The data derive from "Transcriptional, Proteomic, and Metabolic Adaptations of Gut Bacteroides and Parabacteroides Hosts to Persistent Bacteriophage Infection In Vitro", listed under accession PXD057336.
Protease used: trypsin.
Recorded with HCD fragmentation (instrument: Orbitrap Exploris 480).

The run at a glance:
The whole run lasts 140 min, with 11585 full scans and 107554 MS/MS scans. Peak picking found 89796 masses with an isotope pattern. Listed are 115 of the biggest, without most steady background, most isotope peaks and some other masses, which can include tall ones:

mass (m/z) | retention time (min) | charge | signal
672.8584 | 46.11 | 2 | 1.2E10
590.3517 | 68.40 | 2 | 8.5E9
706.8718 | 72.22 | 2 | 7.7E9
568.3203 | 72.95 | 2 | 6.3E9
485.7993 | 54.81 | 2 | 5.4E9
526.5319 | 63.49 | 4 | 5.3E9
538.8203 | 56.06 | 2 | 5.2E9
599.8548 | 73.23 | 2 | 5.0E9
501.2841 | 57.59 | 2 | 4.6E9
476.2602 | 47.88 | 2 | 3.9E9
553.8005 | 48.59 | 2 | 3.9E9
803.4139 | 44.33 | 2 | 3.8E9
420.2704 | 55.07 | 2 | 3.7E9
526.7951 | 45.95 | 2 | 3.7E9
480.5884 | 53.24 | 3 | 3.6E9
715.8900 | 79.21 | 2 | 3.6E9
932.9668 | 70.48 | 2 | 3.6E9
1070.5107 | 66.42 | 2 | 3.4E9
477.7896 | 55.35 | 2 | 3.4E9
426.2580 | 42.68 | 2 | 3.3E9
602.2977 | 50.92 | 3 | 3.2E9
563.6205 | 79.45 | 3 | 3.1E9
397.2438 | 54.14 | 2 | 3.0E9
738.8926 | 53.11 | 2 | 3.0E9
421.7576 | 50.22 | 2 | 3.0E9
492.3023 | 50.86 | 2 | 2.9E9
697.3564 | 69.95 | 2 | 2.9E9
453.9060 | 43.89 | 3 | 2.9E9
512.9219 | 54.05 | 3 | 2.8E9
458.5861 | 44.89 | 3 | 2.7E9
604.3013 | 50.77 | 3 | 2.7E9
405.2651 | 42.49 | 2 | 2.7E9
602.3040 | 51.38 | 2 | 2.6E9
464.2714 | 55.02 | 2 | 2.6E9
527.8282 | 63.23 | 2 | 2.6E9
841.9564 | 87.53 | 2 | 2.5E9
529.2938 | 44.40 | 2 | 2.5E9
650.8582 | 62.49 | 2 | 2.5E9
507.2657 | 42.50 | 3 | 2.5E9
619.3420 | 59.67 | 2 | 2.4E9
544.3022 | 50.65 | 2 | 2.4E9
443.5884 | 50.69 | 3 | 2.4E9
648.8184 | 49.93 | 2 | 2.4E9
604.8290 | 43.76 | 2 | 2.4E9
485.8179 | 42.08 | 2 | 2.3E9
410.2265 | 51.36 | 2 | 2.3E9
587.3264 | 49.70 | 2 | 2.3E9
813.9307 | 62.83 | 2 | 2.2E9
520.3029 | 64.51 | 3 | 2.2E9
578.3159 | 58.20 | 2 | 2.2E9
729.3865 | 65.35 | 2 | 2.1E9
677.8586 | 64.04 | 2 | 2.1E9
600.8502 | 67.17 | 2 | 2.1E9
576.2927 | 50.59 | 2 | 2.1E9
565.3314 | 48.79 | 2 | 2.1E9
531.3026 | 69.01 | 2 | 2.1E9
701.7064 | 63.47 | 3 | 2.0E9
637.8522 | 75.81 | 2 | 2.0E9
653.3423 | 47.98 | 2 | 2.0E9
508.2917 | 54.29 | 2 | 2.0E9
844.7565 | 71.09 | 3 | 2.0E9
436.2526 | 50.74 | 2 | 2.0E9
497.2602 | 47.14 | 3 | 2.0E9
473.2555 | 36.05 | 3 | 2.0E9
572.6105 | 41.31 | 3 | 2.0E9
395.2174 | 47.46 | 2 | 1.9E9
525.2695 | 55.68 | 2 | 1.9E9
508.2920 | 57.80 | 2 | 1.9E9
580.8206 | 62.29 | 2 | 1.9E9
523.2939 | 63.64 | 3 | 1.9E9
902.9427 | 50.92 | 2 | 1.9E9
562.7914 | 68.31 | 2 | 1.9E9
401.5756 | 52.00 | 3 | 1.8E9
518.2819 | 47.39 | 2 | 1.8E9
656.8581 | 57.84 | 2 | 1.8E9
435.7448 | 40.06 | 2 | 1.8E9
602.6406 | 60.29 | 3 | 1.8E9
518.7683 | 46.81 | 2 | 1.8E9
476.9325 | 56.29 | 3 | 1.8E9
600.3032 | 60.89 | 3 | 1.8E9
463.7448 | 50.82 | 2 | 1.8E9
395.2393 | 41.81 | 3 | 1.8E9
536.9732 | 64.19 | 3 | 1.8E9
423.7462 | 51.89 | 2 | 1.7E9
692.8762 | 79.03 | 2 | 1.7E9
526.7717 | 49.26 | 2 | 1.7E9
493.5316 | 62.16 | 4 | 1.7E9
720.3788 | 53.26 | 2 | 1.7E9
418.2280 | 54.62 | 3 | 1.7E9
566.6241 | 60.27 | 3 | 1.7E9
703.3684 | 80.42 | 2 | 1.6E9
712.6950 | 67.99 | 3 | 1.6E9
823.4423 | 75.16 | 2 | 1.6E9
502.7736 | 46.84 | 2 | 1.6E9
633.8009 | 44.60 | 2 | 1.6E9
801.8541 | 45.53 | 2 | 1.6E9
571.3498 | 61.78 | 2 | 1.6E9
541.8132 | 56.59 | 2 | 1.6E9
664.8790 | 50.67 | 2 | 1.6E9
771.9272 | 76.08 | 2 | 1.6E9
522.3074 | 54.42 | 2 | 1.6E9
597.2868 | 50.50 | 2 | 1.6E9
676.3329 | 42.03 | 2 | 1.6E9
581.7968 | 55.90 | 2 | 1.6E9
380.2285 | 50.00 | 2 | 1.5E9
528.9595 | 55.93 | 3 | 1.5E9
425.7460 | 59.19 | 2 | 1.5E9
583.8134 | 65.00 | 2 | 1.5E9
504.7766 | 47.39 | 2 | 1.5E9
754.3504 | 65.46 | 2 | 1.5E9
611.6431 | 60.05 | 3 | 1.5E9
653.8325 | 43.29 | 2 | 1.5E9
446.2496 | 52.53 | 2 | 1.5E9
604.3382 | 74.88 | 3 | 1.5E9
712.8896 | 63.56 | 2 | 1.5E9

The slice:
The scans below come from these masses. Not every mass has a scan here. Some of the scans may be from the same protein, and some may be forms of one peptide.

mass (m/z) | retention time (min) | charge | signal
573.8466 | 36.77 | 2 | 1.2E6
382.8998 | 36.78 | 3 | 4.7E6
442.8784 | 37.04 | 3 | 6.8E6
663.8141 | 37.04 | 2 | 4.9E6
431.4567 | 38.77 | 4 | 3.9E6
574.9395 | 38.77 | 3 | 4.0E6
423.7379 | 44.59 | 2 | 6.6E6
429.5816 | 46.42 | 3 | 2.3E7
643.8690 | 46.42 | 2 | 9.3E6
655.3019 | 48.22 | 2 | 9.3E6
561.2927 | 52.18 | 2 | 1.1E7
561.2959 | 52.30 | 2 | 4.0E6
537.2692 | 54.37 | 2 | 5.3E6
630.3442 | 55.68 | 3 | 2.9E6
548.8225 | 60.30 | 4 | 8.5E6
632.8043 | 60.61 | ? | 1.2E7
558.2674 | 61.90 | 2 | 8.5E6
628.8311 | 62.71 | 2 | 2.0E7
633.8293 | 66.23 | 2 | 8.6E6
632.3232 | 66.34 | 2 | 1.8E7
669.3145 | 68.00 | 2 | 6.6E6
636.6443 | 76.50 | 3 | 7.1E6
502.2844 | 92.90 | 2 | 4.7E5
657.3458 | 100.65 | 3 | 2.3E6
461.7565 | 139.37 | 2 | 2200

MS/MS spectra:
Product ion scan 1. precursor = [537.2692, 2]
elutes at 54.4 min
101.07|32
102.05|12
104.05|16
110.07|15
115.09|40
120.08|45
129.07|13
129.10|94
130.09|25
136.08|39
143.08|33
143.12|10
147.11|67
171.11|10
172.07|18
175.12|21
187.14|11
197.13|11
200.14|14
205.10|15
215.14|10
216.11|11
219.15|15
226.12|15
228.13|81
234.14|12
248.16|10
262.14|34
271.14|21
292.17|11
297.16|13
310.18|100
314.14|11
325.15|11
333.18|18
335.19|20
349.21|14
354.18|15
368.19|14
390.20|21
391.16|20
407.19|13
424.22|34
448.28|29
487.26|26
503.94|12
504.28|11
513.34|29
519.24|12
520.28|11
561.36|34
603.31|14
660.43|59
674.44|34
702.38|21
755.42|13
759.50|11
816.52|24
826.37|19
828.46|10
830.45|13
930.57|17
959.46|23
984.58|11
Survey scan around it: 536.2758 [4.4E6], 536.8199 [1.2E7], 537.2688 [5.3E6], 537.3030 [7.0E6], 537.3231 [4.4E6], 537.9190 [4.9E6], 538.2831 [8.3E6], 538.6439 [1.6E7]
Peak labels: no assignments
Match: unidentified

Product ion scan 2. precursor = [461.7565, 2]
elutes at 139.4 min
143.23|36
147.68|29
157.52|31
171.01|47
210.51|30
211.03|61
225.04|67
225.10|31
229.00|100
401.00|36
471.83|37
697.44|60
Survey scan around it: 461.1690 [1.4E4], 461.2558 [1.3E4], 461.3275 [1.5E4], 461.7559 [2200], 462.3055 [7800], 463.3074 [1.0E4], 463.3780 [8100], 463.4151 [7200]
Peak labels: no assignments
Match: unidentified

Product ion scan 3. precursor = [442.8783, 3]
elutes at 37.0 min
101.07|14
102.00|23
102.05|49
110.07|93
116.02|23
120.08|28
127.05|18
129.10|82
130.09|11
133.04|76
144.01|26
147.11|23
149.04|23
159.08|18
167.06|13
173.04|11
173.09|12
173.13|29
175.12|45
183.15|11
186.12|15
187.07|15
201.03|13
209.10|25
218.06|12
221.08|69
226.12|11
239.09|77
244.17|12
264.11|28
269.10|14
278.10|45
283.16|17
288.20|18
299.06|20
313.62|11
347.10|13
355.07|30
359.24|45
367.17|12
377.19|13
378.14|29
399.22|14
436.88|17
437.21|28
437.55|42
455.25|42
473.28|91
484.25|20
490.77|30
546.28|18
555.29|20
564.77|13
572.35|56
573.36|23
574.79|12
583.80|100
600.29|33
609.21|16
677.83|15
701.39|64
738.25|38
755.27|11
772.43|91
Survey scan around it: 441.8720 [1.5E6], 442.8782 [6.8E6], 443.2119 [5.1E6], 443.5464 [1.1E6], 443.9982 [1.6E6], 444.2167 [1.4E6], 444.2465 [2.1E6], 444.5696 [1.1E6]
Peak labels: 175.12: y1 +R | 288.20: y2 +I | 359.24: y3 +A | 473.28: y4 +N | 572.35: y5 +V | 701.39: y6 +E | 772.43: y7 +A | 455.25: y8^2 +H | 490.77: y9^2 +A | 555.29: y10^2 +E | 583.80: y11^2 +G | 218.06: b2 +C[Carbamidomethyl]G | 347.10: b3 +E | 278.10: b5^2 +AH | 313.62: b6^2 +A | 755.27: b7 +E | 378.14: b7^2 | 546.28: y10-H2O^2 | 574.79: y11-H2O^2 | 269.10: b5-H2O^2 | 133.04: a1 | 436.88: prec-H2O^3 | 437.21: prec-NH3^3 | 159.08: GE-CO internal | 187.07: GE internal | 209.10: AH internal | 102.05: imm E | 110.07: imm H
Match: C[Carbamidomethyl]GEAHAEVNAIR
Conf.: secure, 99%
Other possibilities: none

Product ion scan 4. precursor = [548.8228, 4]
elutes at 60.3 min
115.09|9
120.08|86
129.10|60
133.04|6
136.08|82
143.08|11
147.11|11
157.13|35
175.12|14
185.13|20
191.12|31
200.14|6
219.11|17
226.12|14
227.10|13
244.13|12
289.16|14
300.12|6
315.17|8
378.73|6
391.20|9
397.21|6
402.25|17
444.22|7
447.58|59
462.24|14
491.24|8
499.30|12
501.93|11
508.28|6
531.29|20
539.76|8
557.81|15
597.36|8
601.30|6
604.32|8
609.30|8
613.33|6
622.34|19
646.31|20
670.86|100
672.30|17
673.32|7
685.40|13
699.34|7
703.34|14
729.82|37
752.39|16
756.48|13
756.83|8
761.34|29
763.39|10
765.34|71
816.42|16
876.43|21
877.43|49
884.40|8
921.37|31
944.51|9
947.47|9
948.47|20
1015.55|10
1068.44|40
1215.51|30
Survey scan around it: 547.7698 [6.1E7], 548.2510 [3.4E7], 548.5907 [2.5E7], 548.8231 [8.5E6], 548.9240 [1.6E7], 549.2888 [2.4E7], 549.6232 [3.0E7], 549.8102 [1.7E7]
Peak labels: 147.11: y1 +K | 378.73: y7^2 | 200.14: b2 +KA | 499.30: b9^2 | 597.36: b11^2 +PV | 129.10: y1-H2O | 120.08: imm F
Match: KAPGVIFRQPVNQPLQTGLK via the M+1 peak
Conf.: uncertain, 40%
Other possibilities: KAPGVIFRQPVNEPLQTGIK (outside chance, 20%)
Apparently also in the isolation window: IADKFFC[Carbamidomethyl]DDEINR, charge 3, m/z 548.26; its peaks: 175.12: y1 | 185.13: b2 | 289.16: y2 | 402.25: y3 | 531.29: y4 | 761.34: y6 | 921.37: y7 | 1068.44: y8 | 1215.51: y9

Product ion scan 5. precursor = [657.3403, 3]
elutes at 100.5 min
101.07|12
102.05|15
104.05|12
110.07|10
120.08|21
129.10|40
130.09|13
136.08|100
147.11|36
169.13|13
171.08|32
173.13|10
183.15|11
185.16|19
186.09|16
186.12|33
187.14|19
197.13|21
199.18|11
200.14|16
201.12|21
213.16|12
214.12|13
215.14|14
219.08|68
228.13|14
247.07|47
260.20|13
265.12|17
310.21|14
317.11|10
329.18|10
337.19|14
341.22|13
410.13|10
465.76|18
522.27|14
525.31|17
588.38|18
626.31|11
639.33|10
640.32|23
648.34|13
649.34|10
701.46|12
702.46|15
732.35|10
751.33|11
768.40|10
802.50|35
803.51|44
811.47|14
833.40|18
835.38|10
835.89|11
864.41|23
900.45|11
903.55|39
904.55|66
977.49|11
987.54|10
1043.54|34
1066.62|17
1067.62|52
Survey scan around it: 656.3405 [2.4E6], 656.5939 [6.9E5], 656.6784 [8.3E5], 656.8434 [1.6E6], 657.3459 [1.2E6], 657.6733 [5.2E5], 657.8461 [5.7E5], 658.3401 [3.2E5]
Peak labels: 147.11: y1 +K | 732.35: y6 | 833.40: y7 +T | 1043.54: y9 +PL | 522.27: y9^2 | 317.11: b4 | 626.31: b7 +PVI | 129.10: y1-H2O | 130.09: y1-NH3 | 104.05: imm M | 110.07: imm H
Match: N[Deamidated]GGSPVILSTPLTSMMVHK
Conf.: favoured, 80%
Other possibilities: none

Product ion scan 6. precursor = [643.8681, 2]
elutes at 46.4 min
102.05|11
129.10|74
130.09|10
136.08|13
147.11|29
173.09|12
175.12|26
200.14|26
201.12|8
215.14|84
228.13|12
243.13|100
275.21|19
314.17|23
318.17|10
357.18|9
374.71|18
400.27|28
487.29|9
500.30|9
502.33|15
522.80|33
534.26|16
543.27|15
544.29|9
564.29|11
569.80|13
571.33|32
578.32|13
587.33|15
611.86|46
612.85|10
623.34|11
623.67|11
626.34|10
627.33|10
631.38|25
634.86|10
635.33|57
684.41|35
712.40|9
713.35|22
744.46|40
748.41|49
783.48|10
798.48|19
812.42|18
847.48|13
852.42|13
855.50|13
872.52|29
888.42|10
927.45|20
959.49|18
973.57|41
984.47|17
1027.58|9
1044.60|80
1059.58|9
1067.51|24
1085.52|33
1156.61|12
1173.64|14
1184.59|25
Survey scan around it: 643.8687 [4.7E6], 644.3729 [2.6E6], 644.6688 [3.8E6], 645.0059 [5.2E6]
Peak labels: 147.11: y1 +K | 275.21: y2 +K | 502.33: y4 +NI | 631.38: y5 +E | 744.46: y6 +L | 872.52: y7 +Q | 973.57: y8 +T | 487.29: y8^2 | 1044.60: y9 +A | 522.80: y9^2 | 1173.64: y10 +E | 587.33: y10^2 | 243.13: b2 +LE | 314.17: b3 +A | 129.10: y1-H2O | 130.09: y1-NH3 | 855.50: y7-NH3 | 1027.58: y9-NH3 | 578.32: y10-H2O^2 | 215.14: a2 | 634.86: prec-H2O^2 | 173.09: AT internal | 200.14: NI-CO internal | 228.13: NI internal | 357.18: LEN internal | 102.05: imm E
Match: LEATQLENIKK
Conf.: secure, 99%
Other possibilities: none
Apparently also in the isolation window: VNDREVVDGTVIAM[Oxidation]NKR, charge 3, m/z 644.67; its peaks: 175.12: y1 | 564.29: y4 | 635.33: y5 | 713.35: b6 | 748.41: y6 | 812.42: b7 | 847.48: y7 | 927.45: b8 | 984.47: b9 | 1085.52: b10 | 1184.59: b11

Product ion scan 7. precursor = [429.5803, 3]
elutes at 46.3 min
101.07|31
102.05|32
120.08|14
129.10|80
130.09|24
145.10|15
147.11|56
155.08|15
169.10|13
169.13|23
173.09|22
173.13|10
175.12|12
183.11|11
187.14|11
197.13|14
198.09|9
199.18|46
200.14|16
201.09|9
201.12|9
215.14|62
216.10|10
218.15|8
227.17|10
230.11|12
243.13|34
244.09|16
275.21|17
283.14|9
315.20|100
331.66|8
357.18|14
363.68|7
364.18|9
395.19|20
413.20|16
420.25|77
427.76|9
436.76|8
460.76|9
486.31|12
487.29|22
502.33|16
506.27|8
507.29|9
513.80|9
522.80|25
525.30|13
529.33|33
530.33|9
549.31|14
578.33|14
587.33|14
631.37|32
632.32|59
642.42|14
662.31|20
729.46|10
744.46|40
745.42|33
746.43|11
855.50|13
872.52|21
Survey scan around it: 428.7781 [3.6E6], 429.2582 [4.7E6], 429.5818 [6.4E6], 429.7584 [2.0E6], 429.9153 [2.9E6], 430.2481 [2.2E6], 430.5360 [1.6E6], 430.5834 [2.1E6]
The same neutral mass as scan 6, at another charge and at about the same time. The peaks in common include scan 6's y2, y4, y5, y6, y7, y8^2, y9^2 and y10^2.
Peak labels: 147.11: y1 +K | 275.21: y2 +K | 502.33: y4 +NI | 631.37: y5 +E | 744.46: y6 +L | 872.52: y7 +Q | 436.76: y7^2 | 487.29: y8^2 +T | 522.80: y9^2 +A | 587.33: y10^2 +E | 243.13: b2 +LE | 129.10: y1-H2O | 130.09: y1-NH3 | 427.76: y7-H2O^2 | 513.80: y9-H2O^2 | 578.33: y10-H2O^2 | 215.14: a2 | 357.18: LEN internal | 101.07: imm Q | 102.05: imm E
Match: LEATQLENIKK
Conf.: secure, 99%
Other possibilities: none

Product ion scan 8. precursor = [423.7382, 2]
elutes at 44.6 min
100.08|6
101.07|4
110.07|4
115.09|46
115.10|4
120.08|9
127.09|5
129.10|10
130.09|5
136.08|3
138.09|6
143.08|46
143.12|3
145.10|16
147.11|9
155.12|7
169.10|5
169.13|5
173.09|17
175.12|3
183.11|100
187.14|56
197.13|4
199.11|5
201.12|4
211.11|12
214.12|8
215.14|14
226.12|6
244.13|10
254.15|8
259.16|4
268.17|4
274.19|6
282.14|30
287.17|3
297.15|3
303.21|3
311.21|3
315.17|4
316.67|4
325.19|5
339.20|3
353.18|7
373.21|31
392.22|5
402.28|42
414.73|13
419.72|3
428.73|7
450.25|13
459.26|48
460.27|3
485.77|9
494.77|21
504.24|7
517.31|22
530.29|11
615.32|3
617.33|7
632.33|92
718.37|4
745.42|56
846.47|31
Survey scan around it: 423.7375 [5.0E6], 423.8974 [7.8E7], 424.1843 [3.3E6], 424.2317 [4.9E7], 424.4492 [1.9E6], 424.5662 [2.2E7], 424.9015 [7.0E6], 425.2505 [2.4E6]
Peak labels: 175.12: y1 +R | 303.21: y2 +K | 402.28: y3 +V | 517.31: y4 +D | 259.16: y4^2 | 632.33: y5 +D | 316.67: y5^2 | 745.42: y6 +L | 373.21: y6^2 | 215.14: b2 +TL | 197.13: b2-H2O | 187.14: a2 | 414.73: prec-H2O^2 | 846.47: prec
Match: TLDDVKR
Conf.: secure, 99%
Other possibilities: none

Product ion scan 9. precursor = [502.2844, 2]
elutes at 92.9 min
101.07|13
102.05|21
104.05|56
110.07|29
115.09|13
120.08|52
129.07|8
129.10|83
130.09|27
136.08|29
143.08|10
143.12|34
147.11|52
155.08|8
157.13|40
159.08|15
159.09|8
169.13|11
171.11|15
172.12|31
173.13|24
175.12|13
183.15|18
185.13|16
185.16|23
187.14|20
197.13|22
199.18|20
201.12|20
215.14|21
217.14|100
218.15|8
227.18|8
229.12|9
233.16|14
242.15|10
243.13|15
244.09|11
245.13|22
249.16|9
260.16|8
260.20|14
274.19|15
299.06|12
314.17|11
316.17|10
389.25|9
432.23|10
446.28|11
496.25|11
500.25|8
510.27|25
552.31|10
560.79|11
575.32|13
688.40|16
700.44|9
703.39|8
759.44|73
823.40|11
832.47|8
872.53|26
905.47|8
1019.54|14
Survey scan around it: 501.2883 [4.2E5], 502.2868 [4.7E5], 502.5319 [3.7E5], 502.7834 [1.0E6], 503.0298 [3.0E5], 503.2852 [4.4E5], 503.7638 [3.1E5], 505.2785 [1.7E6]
Peak labels: 147.11: y1 +K | 260.20: y2 +L | 446.28: y3 +W | 575.32: y4 +E | 688.40: y5 +L | 759.44: y6 +A | 872.53: y7 +L | 245.13: b2 +ML | 316.17: b3 +A | 129.10: y1-H2O | 130.09: y1-NH3 | 217.14: a2 | 314.17: ALE internal | 102.05: imm E | 104.05: imm M | 159.09: imm W
Match: MLALEWLK
Conf.: secure, 99%
Other possibilities: none

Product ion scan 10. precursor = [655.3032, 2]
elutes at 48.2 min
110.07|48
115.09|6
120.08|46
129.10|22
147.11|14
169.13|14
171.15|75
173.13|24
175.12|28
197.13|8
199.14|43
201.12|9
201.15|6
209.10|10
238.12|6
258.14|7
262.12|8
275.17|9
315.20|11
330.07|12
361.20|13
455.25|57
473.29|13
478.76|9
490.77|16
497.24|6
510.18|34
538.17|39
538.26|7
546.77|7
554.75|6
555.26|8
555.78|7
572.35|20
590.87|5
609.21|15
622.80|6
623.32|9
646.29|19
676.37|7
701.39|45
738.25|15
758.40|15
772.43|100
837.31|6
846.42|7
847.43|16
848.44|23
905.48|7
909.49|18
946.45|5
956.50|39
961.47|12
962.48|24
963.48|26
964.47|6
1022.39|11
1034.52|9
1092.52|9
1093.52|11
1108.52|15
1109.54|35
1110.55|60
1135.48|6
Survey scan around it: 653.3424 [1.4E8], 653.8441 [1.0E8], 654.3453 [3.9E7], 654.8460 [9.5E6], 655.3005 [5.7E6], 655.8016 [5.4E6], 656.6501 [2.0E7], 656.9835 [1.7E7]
Against scan 3, the neutral mass is about 17.02 Da lighter. Shared peaks include that scan's y1, y4, y5, y6, y7, y8^2 and y9^2. Shifted by that mass: scan 3's b3 to 330.07, b7 to 738.25.
Peak labels: 175.12: y1 +R | 473.29: y4 +NAI | 572.35: y5 +V | 701.39: y6 +E | 772.43: y7 +A | 909.49: y8 +H | 455.25: y8^2 | 490.77: y9^2 +A | 330.07: b3 +C[Pyro-carbamidomethyl]GE | 538.17: b5 +AH | 609.21: b6 +A | 738.25: b7 +E | 837.31: b8 +V | 1022.39: b10 +NA | 1135.48: b11 +I | 546.77: y10-NH3^2 | 510.18: a5 | 646.29: prec-H2O^2 | 110.07: imm H
Match: C[Pyro-carbamidomethyl]GEAHAEVNAIR
Conf.: favoured, 70%
Other possibilities: none

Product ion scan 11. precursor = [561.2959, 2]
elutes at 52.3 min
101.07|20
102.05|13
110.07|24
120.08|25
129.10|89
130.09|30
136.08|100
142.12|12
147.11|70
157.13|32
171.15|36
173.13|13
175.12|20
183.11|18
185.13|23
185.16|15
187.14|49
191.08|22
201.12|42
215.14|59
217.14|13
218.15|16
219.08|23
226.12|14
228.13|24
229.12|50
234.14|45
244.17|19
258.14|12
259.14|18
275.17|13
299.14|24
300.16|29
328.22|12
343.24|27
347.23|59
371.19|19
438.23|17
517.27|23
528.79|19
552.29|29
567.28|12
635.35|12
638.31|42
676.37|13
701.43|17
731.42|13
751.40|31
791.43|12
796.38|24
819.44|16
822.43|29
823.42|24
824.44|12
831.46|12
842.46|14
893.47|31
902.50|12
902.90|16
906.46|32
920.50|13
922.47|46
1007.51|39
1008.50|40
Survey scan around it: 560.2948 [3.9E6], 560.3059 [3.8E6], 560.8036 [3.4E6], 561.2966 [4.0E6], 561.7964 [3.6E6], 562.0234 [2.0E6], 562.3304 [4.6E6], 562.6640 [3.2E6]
Peak labels: 147.11: y1 +K | 275.17: y2 +Q | 438.23: y3 +Y | 567.28: y4 +E | 638.31: y5 +A | 751.40: y6 +I | 822.43: y7 +A | 893.47: y8 +A | 1008.50: y9 +D | 229.12: b2 +LD | 300.16: b3 +A | 371.19: b4 +A | 129.10: y1-H2O | 130.09: y1-NH3 | 258.14: y2-NH3 | 201.12: a2 | 552.29: prec-H2O^2 | 101.07: imm Q | 102.05: imm E | 136.08: imm Y
Match: LDAAIAEYQK
Conf.: secure, 99%
Other possibilities: none

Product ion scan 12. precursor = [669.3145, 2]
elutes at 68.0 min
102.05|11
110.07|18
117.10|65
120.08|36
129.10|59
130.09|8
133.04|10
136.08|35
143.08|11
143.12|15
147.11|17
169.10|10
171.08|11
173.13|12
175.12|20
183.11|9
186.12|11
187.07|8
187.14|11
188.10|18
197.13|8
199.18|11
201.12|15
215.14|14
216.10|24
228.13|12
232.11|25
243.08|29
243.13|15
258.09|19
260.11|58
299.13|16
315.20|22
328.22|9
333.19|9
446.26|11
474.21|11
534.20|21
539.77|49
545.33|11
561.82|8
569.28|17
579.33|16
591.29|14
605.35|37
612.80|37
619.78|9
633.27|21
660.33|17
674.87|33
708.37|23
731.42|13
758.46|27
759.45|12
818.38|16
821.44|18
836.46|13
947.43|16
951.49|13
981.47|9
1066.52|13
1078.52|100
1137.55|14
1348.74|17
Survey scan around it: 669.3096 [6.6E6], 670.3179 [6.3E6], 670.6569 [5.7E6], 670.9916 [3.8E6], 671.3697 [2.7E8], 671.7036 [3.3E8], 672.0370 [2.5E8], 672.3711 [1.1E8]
Peak labels: 446.26: y4 | 545.33: y5 +V | 821.44: y7 +FE | 981.47: y8 +C[Carbamidomethyl] | 1078.52: y9 +P | 539.77: y9^2 | 619.78: y10^2 +C[Carbamidomethyl] | 260.11: b2 +VC[Carbamidomethyl] | 243.13: y2-H2O | 232.11: a2 | 633.27: PC[Carbamidomethyl]FEV internal | 102.05: imm E | 120.08: imm F | 133.04: imm C(cam)
Match: VC[Carbamidomethyl]PC[Carbamidomethyl]FEVGKEL
Conf.: secure, 99%
Other possibilities: none

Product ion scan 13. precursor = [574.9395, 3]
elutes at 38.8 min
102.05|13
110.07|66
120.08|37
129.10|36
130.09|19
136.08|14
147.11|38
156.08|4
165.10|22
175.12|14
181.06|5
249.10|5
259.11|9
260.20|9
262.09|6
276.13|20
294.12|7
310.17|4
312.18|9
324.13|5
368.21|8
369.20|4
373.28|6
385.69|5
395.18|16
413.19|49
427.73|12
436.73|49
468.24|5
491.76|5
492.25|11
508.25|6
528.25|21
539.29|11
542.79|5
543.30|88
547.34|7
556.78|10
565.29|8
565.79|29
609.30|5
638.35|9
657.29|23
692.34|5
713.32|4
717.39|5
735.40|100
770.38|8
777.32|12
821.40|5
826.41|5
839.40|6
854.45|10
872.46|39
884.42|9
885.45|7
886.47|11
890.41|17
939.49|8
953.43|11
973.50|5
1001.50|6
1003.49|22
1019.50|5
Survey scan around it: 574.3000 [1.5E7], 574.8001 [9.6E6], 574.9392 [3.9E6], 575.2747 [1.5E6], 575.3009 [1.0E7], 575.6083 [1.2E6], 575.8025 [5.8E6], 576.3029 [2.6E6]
Peak labels: 175.12: y1 +R | 312.18: y2 +H | 528.25: y4 +SE | 657.29: y5 +E | 770.38: y6 +L | 385.69: y6^2 | 884.42: y7 +N | 324.13: b3 +ADH | 508.25: b5 +AL | 609.30: b6 +T | 839.40: b8 +TE | 953.43: b9 +N | 692.34: b7-H2O | 102.05: imm E | 110.07: imm H
Match: ADHALTTENLESEHR
Conf.: secure, 99%
Other possibilities: none
Apparently also in the isolation window: FQHPVAGTYK, charge 2, m/z 574.30; its peaks: 147.11: y1 | 276.13: b2 | 310.17: y2 | 413.19: b3 | 539.29: y5 | 638.35: y6 | 735.40: y7 | 872.46: y8

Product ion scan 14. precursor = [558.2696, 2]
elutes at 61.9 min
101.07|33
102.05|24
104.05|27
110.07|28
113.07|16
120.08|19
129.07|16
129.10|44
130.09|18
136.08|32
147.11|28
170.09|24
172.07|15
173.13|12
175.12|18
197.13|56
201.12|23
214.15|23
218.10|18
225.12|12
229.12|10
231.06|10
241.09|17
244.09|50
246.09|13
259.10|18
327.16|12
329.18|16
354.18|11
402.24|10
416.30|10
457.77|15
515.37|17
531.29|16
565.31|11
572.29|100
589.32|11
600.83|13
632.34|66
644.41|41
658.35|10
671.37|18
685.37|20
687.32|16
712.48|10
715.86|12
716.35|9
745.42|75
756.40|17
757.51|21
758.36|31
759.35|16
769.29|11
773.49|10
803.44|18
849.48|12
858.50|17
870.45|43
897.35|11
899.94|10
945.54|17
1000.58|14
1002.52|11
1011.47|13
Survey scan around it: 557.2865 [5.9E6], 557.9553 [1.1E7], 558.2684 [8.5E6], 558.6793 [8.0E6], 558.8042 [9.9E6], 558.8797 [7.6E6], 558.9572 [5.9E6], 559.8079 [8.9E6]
Peak labels: 175.12: y1 +R | 685.37: y5 | 756.40: y6 +A | 870.45: y7 +N | 246.09: b2 +NM | 218.10: a2 | 104.05: imm M | 120.08: imm F | 136.08: imm Y
Match: NMNALYFSR
Conf.: secure, 99%
Other possibilities: none
Apparently also in the isolation window: QLDDAEDQLEVLRK, charge 3, m/z 557.95; its peaks: 147.11: y1 | 416.30: y3 | 515.37: y4 | 644.41: y5 | 1000.58: y8

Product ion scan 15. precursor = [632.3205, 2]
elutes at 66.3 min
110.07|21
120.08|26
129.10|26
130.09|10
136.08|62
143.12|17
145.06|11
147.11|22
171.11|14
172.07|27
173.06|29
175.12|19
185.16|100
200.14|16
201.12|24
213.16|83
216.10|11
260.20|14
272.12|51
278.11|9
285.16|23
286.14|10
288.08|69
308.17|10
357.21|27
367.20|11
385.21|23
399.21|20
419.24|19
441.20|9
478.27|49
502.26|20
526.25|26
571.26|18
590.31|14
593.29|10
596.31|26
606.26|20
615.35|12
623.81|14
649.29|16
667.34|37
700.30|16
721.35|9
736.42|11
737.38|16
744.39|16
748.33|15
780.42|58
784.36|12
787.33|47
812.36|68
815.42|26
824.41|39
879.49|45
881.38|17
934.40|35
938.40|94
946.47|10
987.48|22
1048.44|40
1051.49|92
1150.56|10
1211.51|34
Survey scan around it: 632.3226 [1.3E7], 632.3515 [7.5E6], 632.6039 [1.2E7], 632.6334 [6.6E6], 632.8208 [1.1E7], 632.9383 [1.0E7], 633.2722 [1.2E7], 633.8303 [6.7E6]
Peak labels: 147.11: y1 +K | 478.27: y4 +PFS | 593.29: y5 +D | 721.35: y6 +Q | 881.38: y7 +C[Carbamidomethyl] | 938.40: y8 +G | 1051.49: y9 +I | 526.25: y9^2 | 1150.56: y10 +V | 213.16: b2 +IV | 129.10: y1-H2O | 130.09: y1-NH3 | 185.16: a2 | 623.81: prec-NH3^2 | 120.08: imm F
Match: IVIGC[Carbamidomethyl]QDPFSK
Conf.: secure, 99%
Other possibilities: none
Apparently also in the isolation window: DGDIGNIYNFSEGDHSR, charge 3, m/z 632.61; its peaks: 173.06: b2 | 175.12: y1 | 288.08: b3 | 399.21: y3 | 571.26: y5 | 700.30: y6 | 787.33: y7 | 934.40: y8 | 1048.44: y9 | 1211.51: y10

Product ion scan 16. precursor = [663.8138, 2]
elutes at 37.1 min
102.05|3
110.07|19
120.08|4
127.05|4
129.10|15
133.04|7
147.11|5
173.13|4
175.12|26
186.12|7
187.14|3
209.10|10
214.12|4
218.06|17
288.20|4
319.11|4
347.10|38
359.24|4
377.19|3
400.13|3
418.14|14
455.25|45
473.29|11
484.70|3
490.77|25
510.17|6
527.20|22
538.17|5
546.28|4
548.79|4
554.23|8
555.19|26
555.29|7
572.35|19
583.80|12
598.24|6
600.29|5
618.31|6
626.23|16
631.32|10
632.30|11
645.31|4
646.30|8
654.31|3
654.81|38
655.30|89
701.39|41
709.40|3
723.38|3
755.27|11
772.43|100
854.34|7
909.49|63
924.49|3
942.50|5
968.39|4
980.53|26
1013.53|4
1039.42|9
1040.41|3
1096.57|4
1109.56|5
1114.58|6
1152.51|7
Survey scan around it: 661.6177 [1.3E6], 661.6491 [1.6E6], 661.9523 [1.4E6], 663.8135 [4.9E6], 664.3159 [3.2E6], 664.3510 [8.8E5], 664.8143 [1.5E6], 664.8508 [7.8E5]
Same neutral mass as scan 3, at another charge and at about the same time. Shared peaks include that scan's y4, y5, y6, y7, y8^2, y9^2, y10^2 and y11^2.
Peak labels: 175.12: y1 +R | 288.20: y2 +I | 359.24: y3 +A | 473.29: y4 +N | 572.35: y5 +V | 701.39: y6 +E | 772.43: y7 +A | 909.49: y8 +H | 455.25: y8^2 | 980.53: y9 +A | 490.77: y9^2 | 1109.56: y10 +E | 555.29: y10^2 | 583.80: y11^2 +G | 218.06: b2 +C[Carbamidomethyl]G | 347.10: b3 +E | 418.14: b4 +A | 555.19: b5 +H | 626.23: b6 +A | 755.27: b7 +E | 854.34: b8 +V | 968.39: b9 +N | 484.70: b9^2 | 1039.42: b10 +A | 1152.51: b11 +I | 546.28: y10-H2O^2 | 400.13: b4-H2O | 133.04: a1 | 319.11: a3 | 527.20: a5 | 598.24: a6 | 654.81: prec-H2O^2 | 655.30: prec-NH3^2 | 209.10: AH internal | 102.05: imm E | 110.07: imm H
Match: C[Carbamidomethyl]GEAHAEVNAIR
Conf.: secure, 99%
Other possibilities: none

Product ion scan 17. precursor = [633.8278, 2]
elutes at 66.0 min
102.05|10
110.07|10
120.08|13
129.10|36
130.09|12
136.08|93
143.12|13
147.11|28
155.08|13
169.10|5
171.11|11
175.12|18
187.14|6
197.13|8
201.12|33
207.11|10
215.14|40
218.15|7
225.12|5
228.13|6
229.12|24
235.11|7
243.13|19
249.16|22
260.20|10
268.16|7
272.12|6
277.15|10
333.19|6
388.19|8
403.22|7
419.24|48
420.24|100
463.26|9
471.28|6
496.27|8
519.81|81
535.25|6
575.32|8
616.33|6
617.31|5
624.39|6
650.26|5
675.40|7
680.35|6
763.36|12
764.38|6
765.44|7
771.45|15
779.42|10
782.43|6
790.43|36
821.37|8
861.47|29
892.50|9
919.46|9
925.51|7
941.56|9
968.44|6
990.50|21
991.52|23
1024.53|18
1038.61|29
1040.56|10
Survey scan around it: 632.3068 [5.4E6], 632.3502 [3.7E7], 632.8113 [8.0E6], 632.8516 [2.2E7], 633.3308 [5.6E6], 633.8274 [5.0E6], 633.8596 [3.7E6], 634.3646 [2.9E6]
Peak labels: 147.11: y1 +K | 790.43: y7 | 861.47: y8 +A | 277.15: b2 +YL | 991.52: b9 | 129.10: y1-H2O | 130.09: y1-NH3 | 388.19: b3-H2O | 249.16: a2 | 102.05: imm E | 136.08: imm Y
Match: YLEAQTLATEK
Conf.: favoured, 65%
Other possibilities: none

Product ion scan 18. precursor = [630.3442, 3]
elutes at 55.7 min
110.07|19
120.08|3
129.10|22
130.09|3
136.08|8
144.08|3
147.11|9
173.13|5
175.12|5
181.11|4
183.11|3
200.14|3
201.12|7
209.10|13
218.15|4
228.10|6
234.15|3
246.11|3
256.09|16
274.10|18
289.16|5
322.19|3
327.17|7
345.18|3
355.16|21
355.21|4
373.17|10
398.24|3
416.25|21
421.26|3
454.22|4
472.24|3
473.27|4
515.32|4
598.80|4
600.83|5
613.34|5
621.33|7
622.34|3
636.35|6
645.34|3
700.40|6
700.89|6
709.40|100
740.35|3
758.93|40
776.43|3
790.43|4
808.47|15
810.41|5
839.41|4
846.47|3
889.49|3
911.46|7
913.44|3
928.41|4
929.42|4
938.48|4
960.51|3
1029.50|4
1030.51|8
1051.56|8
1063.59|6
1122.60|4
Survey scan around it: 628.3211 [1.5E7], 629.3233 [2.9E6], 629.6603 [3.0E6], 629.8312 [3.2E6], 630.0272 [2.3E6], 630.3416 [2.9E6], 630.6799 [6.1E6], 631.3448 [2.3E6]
Peak labels: 147.11: y1 +K | 218.15: y2 +A | 355.21: y3 +H | 1063.59: y10 | 709.40: y13^2 +PTR | 758.93: y14^2 +V | 808.47: y15^2 +V | 274.10: b3 +DGT | 373.17: b4 +V | 472.24: b5 +V | 129.10: y1-H2O | 130.09: y1-NH3 | 200.14: y2-H2O | 201.12: y2-NH3 | 700.40: y13-H2O^2 | 700.89: y13-NH3^2 | 256.09: b3-H2O | 355.16: b4-H2O | 454.22: b5-H2O | 246.11: a3 | 345.18: a4 | 110.07: imm H
Match: DGTVVPTRPLEQIGAHAK
Conf.: probable, 90%
Other possibilities: none
Apparently also in the isolation window: HALVVYDDLSK, charge 2, m/z 630.33; its peaks: 209.10: b2 | 234.15: y2 | 322.19: b3 | 421.26: b4 | 740.35: y6 | 839.41: y7 | 913.44: b8 | 938.48: y8 | 1051.56: y9 | 1122.60: y10

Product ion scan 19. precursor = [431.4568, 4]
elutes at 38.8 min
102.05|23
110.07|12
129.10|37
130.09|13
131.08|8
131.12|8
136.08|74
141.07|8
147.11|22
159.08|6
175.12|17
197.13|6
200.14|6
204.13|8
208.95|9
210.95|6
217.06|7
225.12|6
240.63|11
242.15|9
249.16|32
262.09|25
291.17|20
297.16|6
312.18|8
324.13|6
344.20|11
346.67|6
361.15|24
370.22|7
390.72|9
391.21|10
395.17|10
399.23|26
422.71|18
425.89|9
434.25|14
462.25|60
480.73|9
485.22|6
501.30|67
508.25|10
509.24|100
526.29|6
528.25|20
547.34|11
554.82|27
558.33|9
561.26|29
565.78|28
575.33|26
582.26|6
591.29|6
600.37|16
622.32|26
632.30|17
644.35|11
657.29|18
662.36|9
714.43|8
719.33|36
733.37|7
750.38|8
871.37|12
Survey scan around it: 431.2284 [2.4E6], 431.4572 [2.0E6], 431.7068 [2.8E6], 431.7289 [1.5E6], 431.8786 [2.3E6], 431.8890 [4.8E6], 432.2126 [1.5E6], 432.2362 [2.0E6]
Same neutral mass as scan 13, in a different charge state and at about the same time. Shared peaks include scan 13's b3, b5, y1, y2, y4 and y5.
Peak labels: 175.12: y1 +R | 312.18: y2 +H | 528.25: y4 +SE | 657.29: y5 +E | 324.13: b3 +ADH | 395.17: b4 +A | 508.25: b5 +L | 591.29: b6-H2O | 346.67: b7-H2O^2 | 159.08: a2 | 102.05: imm E | 110.07: imm H
Match: ADHALTTENLESEHR
Conf.: probable, 90%
Other possibilities: none
Apparently also in the isolation window: RFSALSANDNAK, charge 3, m/z 431.89; its peaks: 147.11: y1 | 462.25: b4 | 561.26: y5 | 575.33: b5 | 632.30: y6 | 662.36: b6 | 719.33: y7

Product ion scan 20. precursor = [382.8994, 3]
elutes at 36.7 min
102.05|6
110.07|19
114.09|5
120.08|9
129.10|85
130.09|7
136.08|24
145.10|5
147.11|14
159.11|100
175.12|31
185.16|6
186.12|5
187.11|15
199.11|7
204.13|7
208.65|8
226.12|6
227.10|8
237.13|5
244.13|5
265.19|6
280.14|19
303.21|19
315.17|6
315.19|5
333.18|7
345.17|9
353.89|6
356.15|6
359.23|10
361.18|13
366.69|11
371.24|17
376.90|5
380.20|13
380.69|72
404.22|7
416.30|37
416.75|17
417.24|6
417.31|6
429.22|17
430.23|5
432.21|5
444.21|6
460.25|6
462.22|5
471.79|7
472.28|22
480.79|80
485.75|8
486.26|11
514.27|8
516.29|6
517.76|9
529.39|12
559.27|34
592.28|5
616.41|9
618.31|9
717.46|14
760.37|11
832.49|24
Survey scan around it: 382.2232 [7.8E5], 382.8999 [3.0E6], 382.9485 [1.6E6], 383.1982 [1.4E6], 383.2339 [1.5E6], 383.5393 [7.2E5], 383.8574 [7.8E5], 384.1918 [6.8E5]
Peak labels: 175.12: y1 +R | 303.21: y2 +K | 416.30: y3 +L | 208.65: y3^2 | 265.19: y4^2 +L | 616.41: y5 +S | 717.46: y6 +T | 359.23: y6^2 | 832.49: y7 +D | 416.75: y7^2 | 480.79: y8^2 +K | 353.89: y9^3 +V | 187.11: b2 +SV | 430.23: b4 +KD | 618.31: b6 +TS | 471.79: y8-H2O^2 | 472.28: y8-NH3^2 | 159.11: a2 | 376.90: prec-H2O^3 | 244.13: KD internal | 432.21: KDTS internal
Match: SVKDTSLLKR
Conf.: secure, 99%
Other possibilities: none

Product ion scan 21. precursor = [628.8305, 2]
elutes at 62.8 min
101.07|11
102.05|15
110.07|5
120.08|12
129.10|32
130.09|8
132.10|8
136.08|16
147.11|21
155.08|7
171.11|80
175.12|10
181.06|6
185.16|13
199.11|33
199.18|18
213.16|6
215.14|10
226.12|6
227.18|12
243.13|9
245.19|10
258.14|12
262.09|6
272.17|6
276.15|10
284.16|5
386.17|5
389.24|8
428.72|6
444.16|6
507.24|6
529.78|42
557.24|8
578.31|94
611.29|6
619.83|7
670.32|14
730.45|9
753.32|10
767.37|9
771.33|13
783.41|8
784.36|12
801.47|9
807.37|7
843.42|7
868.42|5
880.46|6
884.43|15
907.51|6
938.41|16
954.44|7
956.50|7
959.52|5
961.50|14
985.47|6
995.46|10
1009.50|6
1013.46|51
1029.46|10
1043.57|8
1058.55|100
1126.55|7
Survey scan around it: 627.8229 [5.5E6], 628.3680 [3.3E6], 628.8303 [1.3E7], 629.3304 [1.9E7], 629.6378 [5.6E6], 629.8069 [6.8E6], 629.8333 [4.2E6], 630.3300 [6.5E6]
Peak labels: 147.11: y1 +K | 276.15: y2 +E | 389.24: y3 +I | 801.47: y7 | 961.50: y8 +C[Carbamidomethyl] | 1058.55: y9 +P | 529.78: y9^2 | 578.31: y10^2 +P | 199.11: b2 +TP | 868.42: b8 | 129.10: y1-H2O | 130.09: y1-NH3 | 258.14: y2-H2O | 171.11: a2 | 619.83: prec-H2O^2 | 199.18: LI-CO internal | 215.14: IE-CO internal | 227.18: LI internal | 243.13: IE internal | 444.16: PC[Carbamidomethyl]AD internal | 557.24: PC[Carbamidomethyl]ADL internal | 670.32: PC[Carbamidomethyl]ADLI internal | 102.05: imm E
Match: TPPC[Carbamidomethyl]ADLIIEK
Conf.: secure, 99%
Other possibilities: none

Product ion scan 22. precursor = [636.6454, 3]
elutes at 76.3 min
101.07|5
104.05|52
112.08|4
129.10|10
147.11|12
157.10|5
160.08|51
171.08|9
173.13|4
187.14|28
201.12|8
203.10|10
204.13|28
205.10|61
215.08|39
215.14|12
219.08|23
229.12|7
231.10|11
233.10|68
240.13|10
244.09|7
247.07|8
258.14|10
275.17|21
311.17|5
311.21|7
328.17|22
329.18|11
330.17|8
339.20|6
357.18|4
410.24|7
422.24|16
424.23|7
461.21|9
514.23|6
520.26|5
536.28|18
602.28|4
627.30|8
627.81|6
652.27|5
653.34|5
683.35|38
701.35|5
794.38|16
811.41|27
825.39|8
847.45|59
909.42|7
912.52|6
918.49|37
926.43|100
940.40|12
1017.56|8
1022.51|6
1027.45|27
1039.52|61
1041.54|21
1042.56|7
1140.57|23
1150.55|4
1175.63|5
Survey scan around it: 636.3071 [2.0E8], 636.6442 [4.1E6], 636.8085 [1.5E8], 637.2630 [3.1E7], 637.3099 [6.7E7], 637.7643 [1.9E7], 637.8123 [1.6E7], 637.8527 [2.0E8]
Peak labels: no assignments
Match: no reliable match
Some peaks fit a peptide that may have been co-isolated: MTIDQFNFAGK, charge 2, m/z 636.30; its peaks: 147.11: y1 | 204.13: y2 | 233.10: b2 | 275.17: y3 | 422.24: y4 | 461.21: b4 | 536.28: y5 | 683.35: y6 | 811.41: y7 | 926.43: y8 | 1039.52: y9 | 1140.57: y10

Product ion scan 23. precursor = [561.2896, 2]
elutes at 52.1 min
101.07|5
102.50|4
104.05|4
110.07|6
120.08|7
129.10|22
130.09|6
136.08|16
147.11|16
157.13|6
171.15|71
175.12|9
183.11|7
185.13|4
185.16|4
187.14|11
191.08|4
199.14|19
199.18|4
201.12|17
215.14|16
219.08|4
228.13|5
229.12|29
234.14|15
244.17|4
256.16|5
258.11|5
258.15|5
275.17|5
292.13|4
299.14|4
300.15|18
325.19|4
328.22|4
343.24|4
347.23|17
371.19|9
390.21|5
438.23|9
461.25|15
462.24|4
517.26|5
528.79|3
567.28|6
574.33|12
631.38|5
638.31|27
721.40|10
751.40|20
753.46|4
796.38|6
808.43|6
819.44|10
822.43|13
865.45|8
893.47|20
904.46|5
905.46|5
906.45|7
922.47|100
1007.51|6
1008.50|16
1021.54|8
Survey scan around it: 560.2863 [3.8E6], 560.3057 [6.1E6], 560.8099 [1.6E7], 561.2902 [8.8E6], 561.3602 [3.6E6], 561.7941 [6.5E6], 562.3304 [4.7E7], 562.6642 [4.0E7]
The same precursor as scan 11 and at about the same time. Shared peaks include that scan's y2, y3, y4, y5, y6, y7, y8 and y9.
Peak labels: 147.11: y1 +K | 275.17: y2 +Q | 438.23: y3 +Y | 567.28: y4 +E | 638.31: y5 +A | 751.40: y6 +I | 822.43: y7 +A | 893.47: y8 +A | 1008.50: y9 +D | 229.12: b2 +LD | 300.15: b3 +A | 371.19: b4 +A | 129.10: y1-H2O | 130.09: y1-NH3 | 258.15: y2-NH3 | 201.12: a2 | 256.16: AAI internal | 258.11: DAA internal | 101.07: imm Q | 136.08: imm Y
Match: LDAAIAEYQK
Conf.: probable, 90%
Other possibilities: none

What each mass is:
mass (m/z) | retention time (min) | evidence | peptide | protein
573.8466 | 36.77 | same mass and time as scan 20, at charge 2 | SVKDTSLLKR | ribD
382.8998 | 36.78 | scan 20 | SVKDTSLLKR | ribD
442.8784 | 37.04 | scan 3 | C[Carbamidomethyl]GEAHAEVNAIR | ribD
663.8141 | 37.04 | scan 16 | C[Carbamidomethyl]GEAHAEVNAIR | ribD
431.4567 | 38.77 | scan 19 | ADHALTTENLESEHR | a variant or close relative of N-acetylmuramoyl-L-alanine amidase (A0A6N2TVV3)
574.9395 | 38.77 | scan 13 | ADHALTTENLESEHR | a variant or close relative of N-acetylmuramoyl-L-alanine amidase (A0A6N2TVV3)
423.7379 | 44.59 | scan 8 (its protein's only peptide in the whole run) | TLDDVKR | DUF5689 domain-containing protein (A0A921LFG4) (rests on one peptide)
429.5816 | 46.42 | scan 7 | LEATQLENIKK | SIS domain-containing protein (A0A139LFV7)
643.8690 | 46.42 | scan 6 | LEATQLENIKK | SIS domain-containing protein (A0A139LFV7)
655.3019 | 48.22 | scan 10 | C[Pyro-carbamidomethyl]GEAHAEVNAIR (uncertain) | ribD, if the peptide is right
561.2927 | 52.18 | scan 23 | LDAAIAEYQK | SIS domain-containing protein (A0A139LFV7)
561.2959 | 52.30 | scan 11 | LDAAIAEYQK | SIS domain-containing protein (A0A139LFV7)
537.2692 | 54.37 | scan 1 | unknown | -
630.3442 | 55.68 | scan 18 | DGTVVPTRPLEQIGAHAK | N-acetylmuramoyl-L-alanine amidase (A0A6N2TVV3)
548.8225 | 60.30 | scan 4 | KAPGVIFRQPVNQPLQTGLK via the M+1 peak (only a guess) | atpA, if the peptide is right
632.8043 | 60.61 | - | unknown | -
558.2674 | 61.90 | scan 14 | NMNALYFSR | kpsU
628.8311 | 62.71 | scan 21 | TPPC[Carbamidomethyl]ADLIIEK | ribD
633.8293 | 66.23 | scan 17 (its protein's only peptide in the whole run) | YLEAQTLATEK (uncertain) | Uncharacterized protein (A0A139LCT5), if the peptide is right (rests on one peptide)
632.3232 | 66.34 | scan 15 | IVIGC[Carbamidomethyl]QDPFSK | ribD
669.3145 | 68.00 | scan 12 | VC[Carbamidomethyl]PC[Carbamidomethyl]FEVGKEL | N-acetylmuramoyl-L-alanine amidase (A0A6N2TVV3)
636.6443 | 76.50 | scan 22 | unknown | -
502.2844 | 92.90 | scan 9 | MLALEWLK | SIS domain-containing protein (A0A139LFV7)
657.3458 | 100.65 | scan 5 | N[Deamidated]GGSPVILSTPLTSMMVHK (uncertain) | ribD, if the peptide is right
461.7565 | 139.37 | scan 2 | unknown | -

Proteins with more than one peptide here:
- Scans 3, 15, 16, 20 and 21: 4 peptides of Riboflavin biosynthesis protein RibD (ribD, A0A6N2X935, Bacteroides intestinalis). These scans cover residues 46-67, 83-93 and 98-108 of its 345 residues. Scans 5 and 10 may belong here too.
- Scans 6, 7, 9, 11 and 23: 3 peptides of SIS domain-containing protein (HMPREF2531_02442, A0A139LFV7, Bacteroides intestinalis). These scans cover residues 1-8, 17-27 and 239-248 of its 253 residues.
- Scans 12, 13, 18 and 19: 3 peptides of N-acetylmuramoyl-L-alanine amidase (BILFYP9_01700, A0A6N2TVV3, Bacteroides intestinalis) or of its close relatives.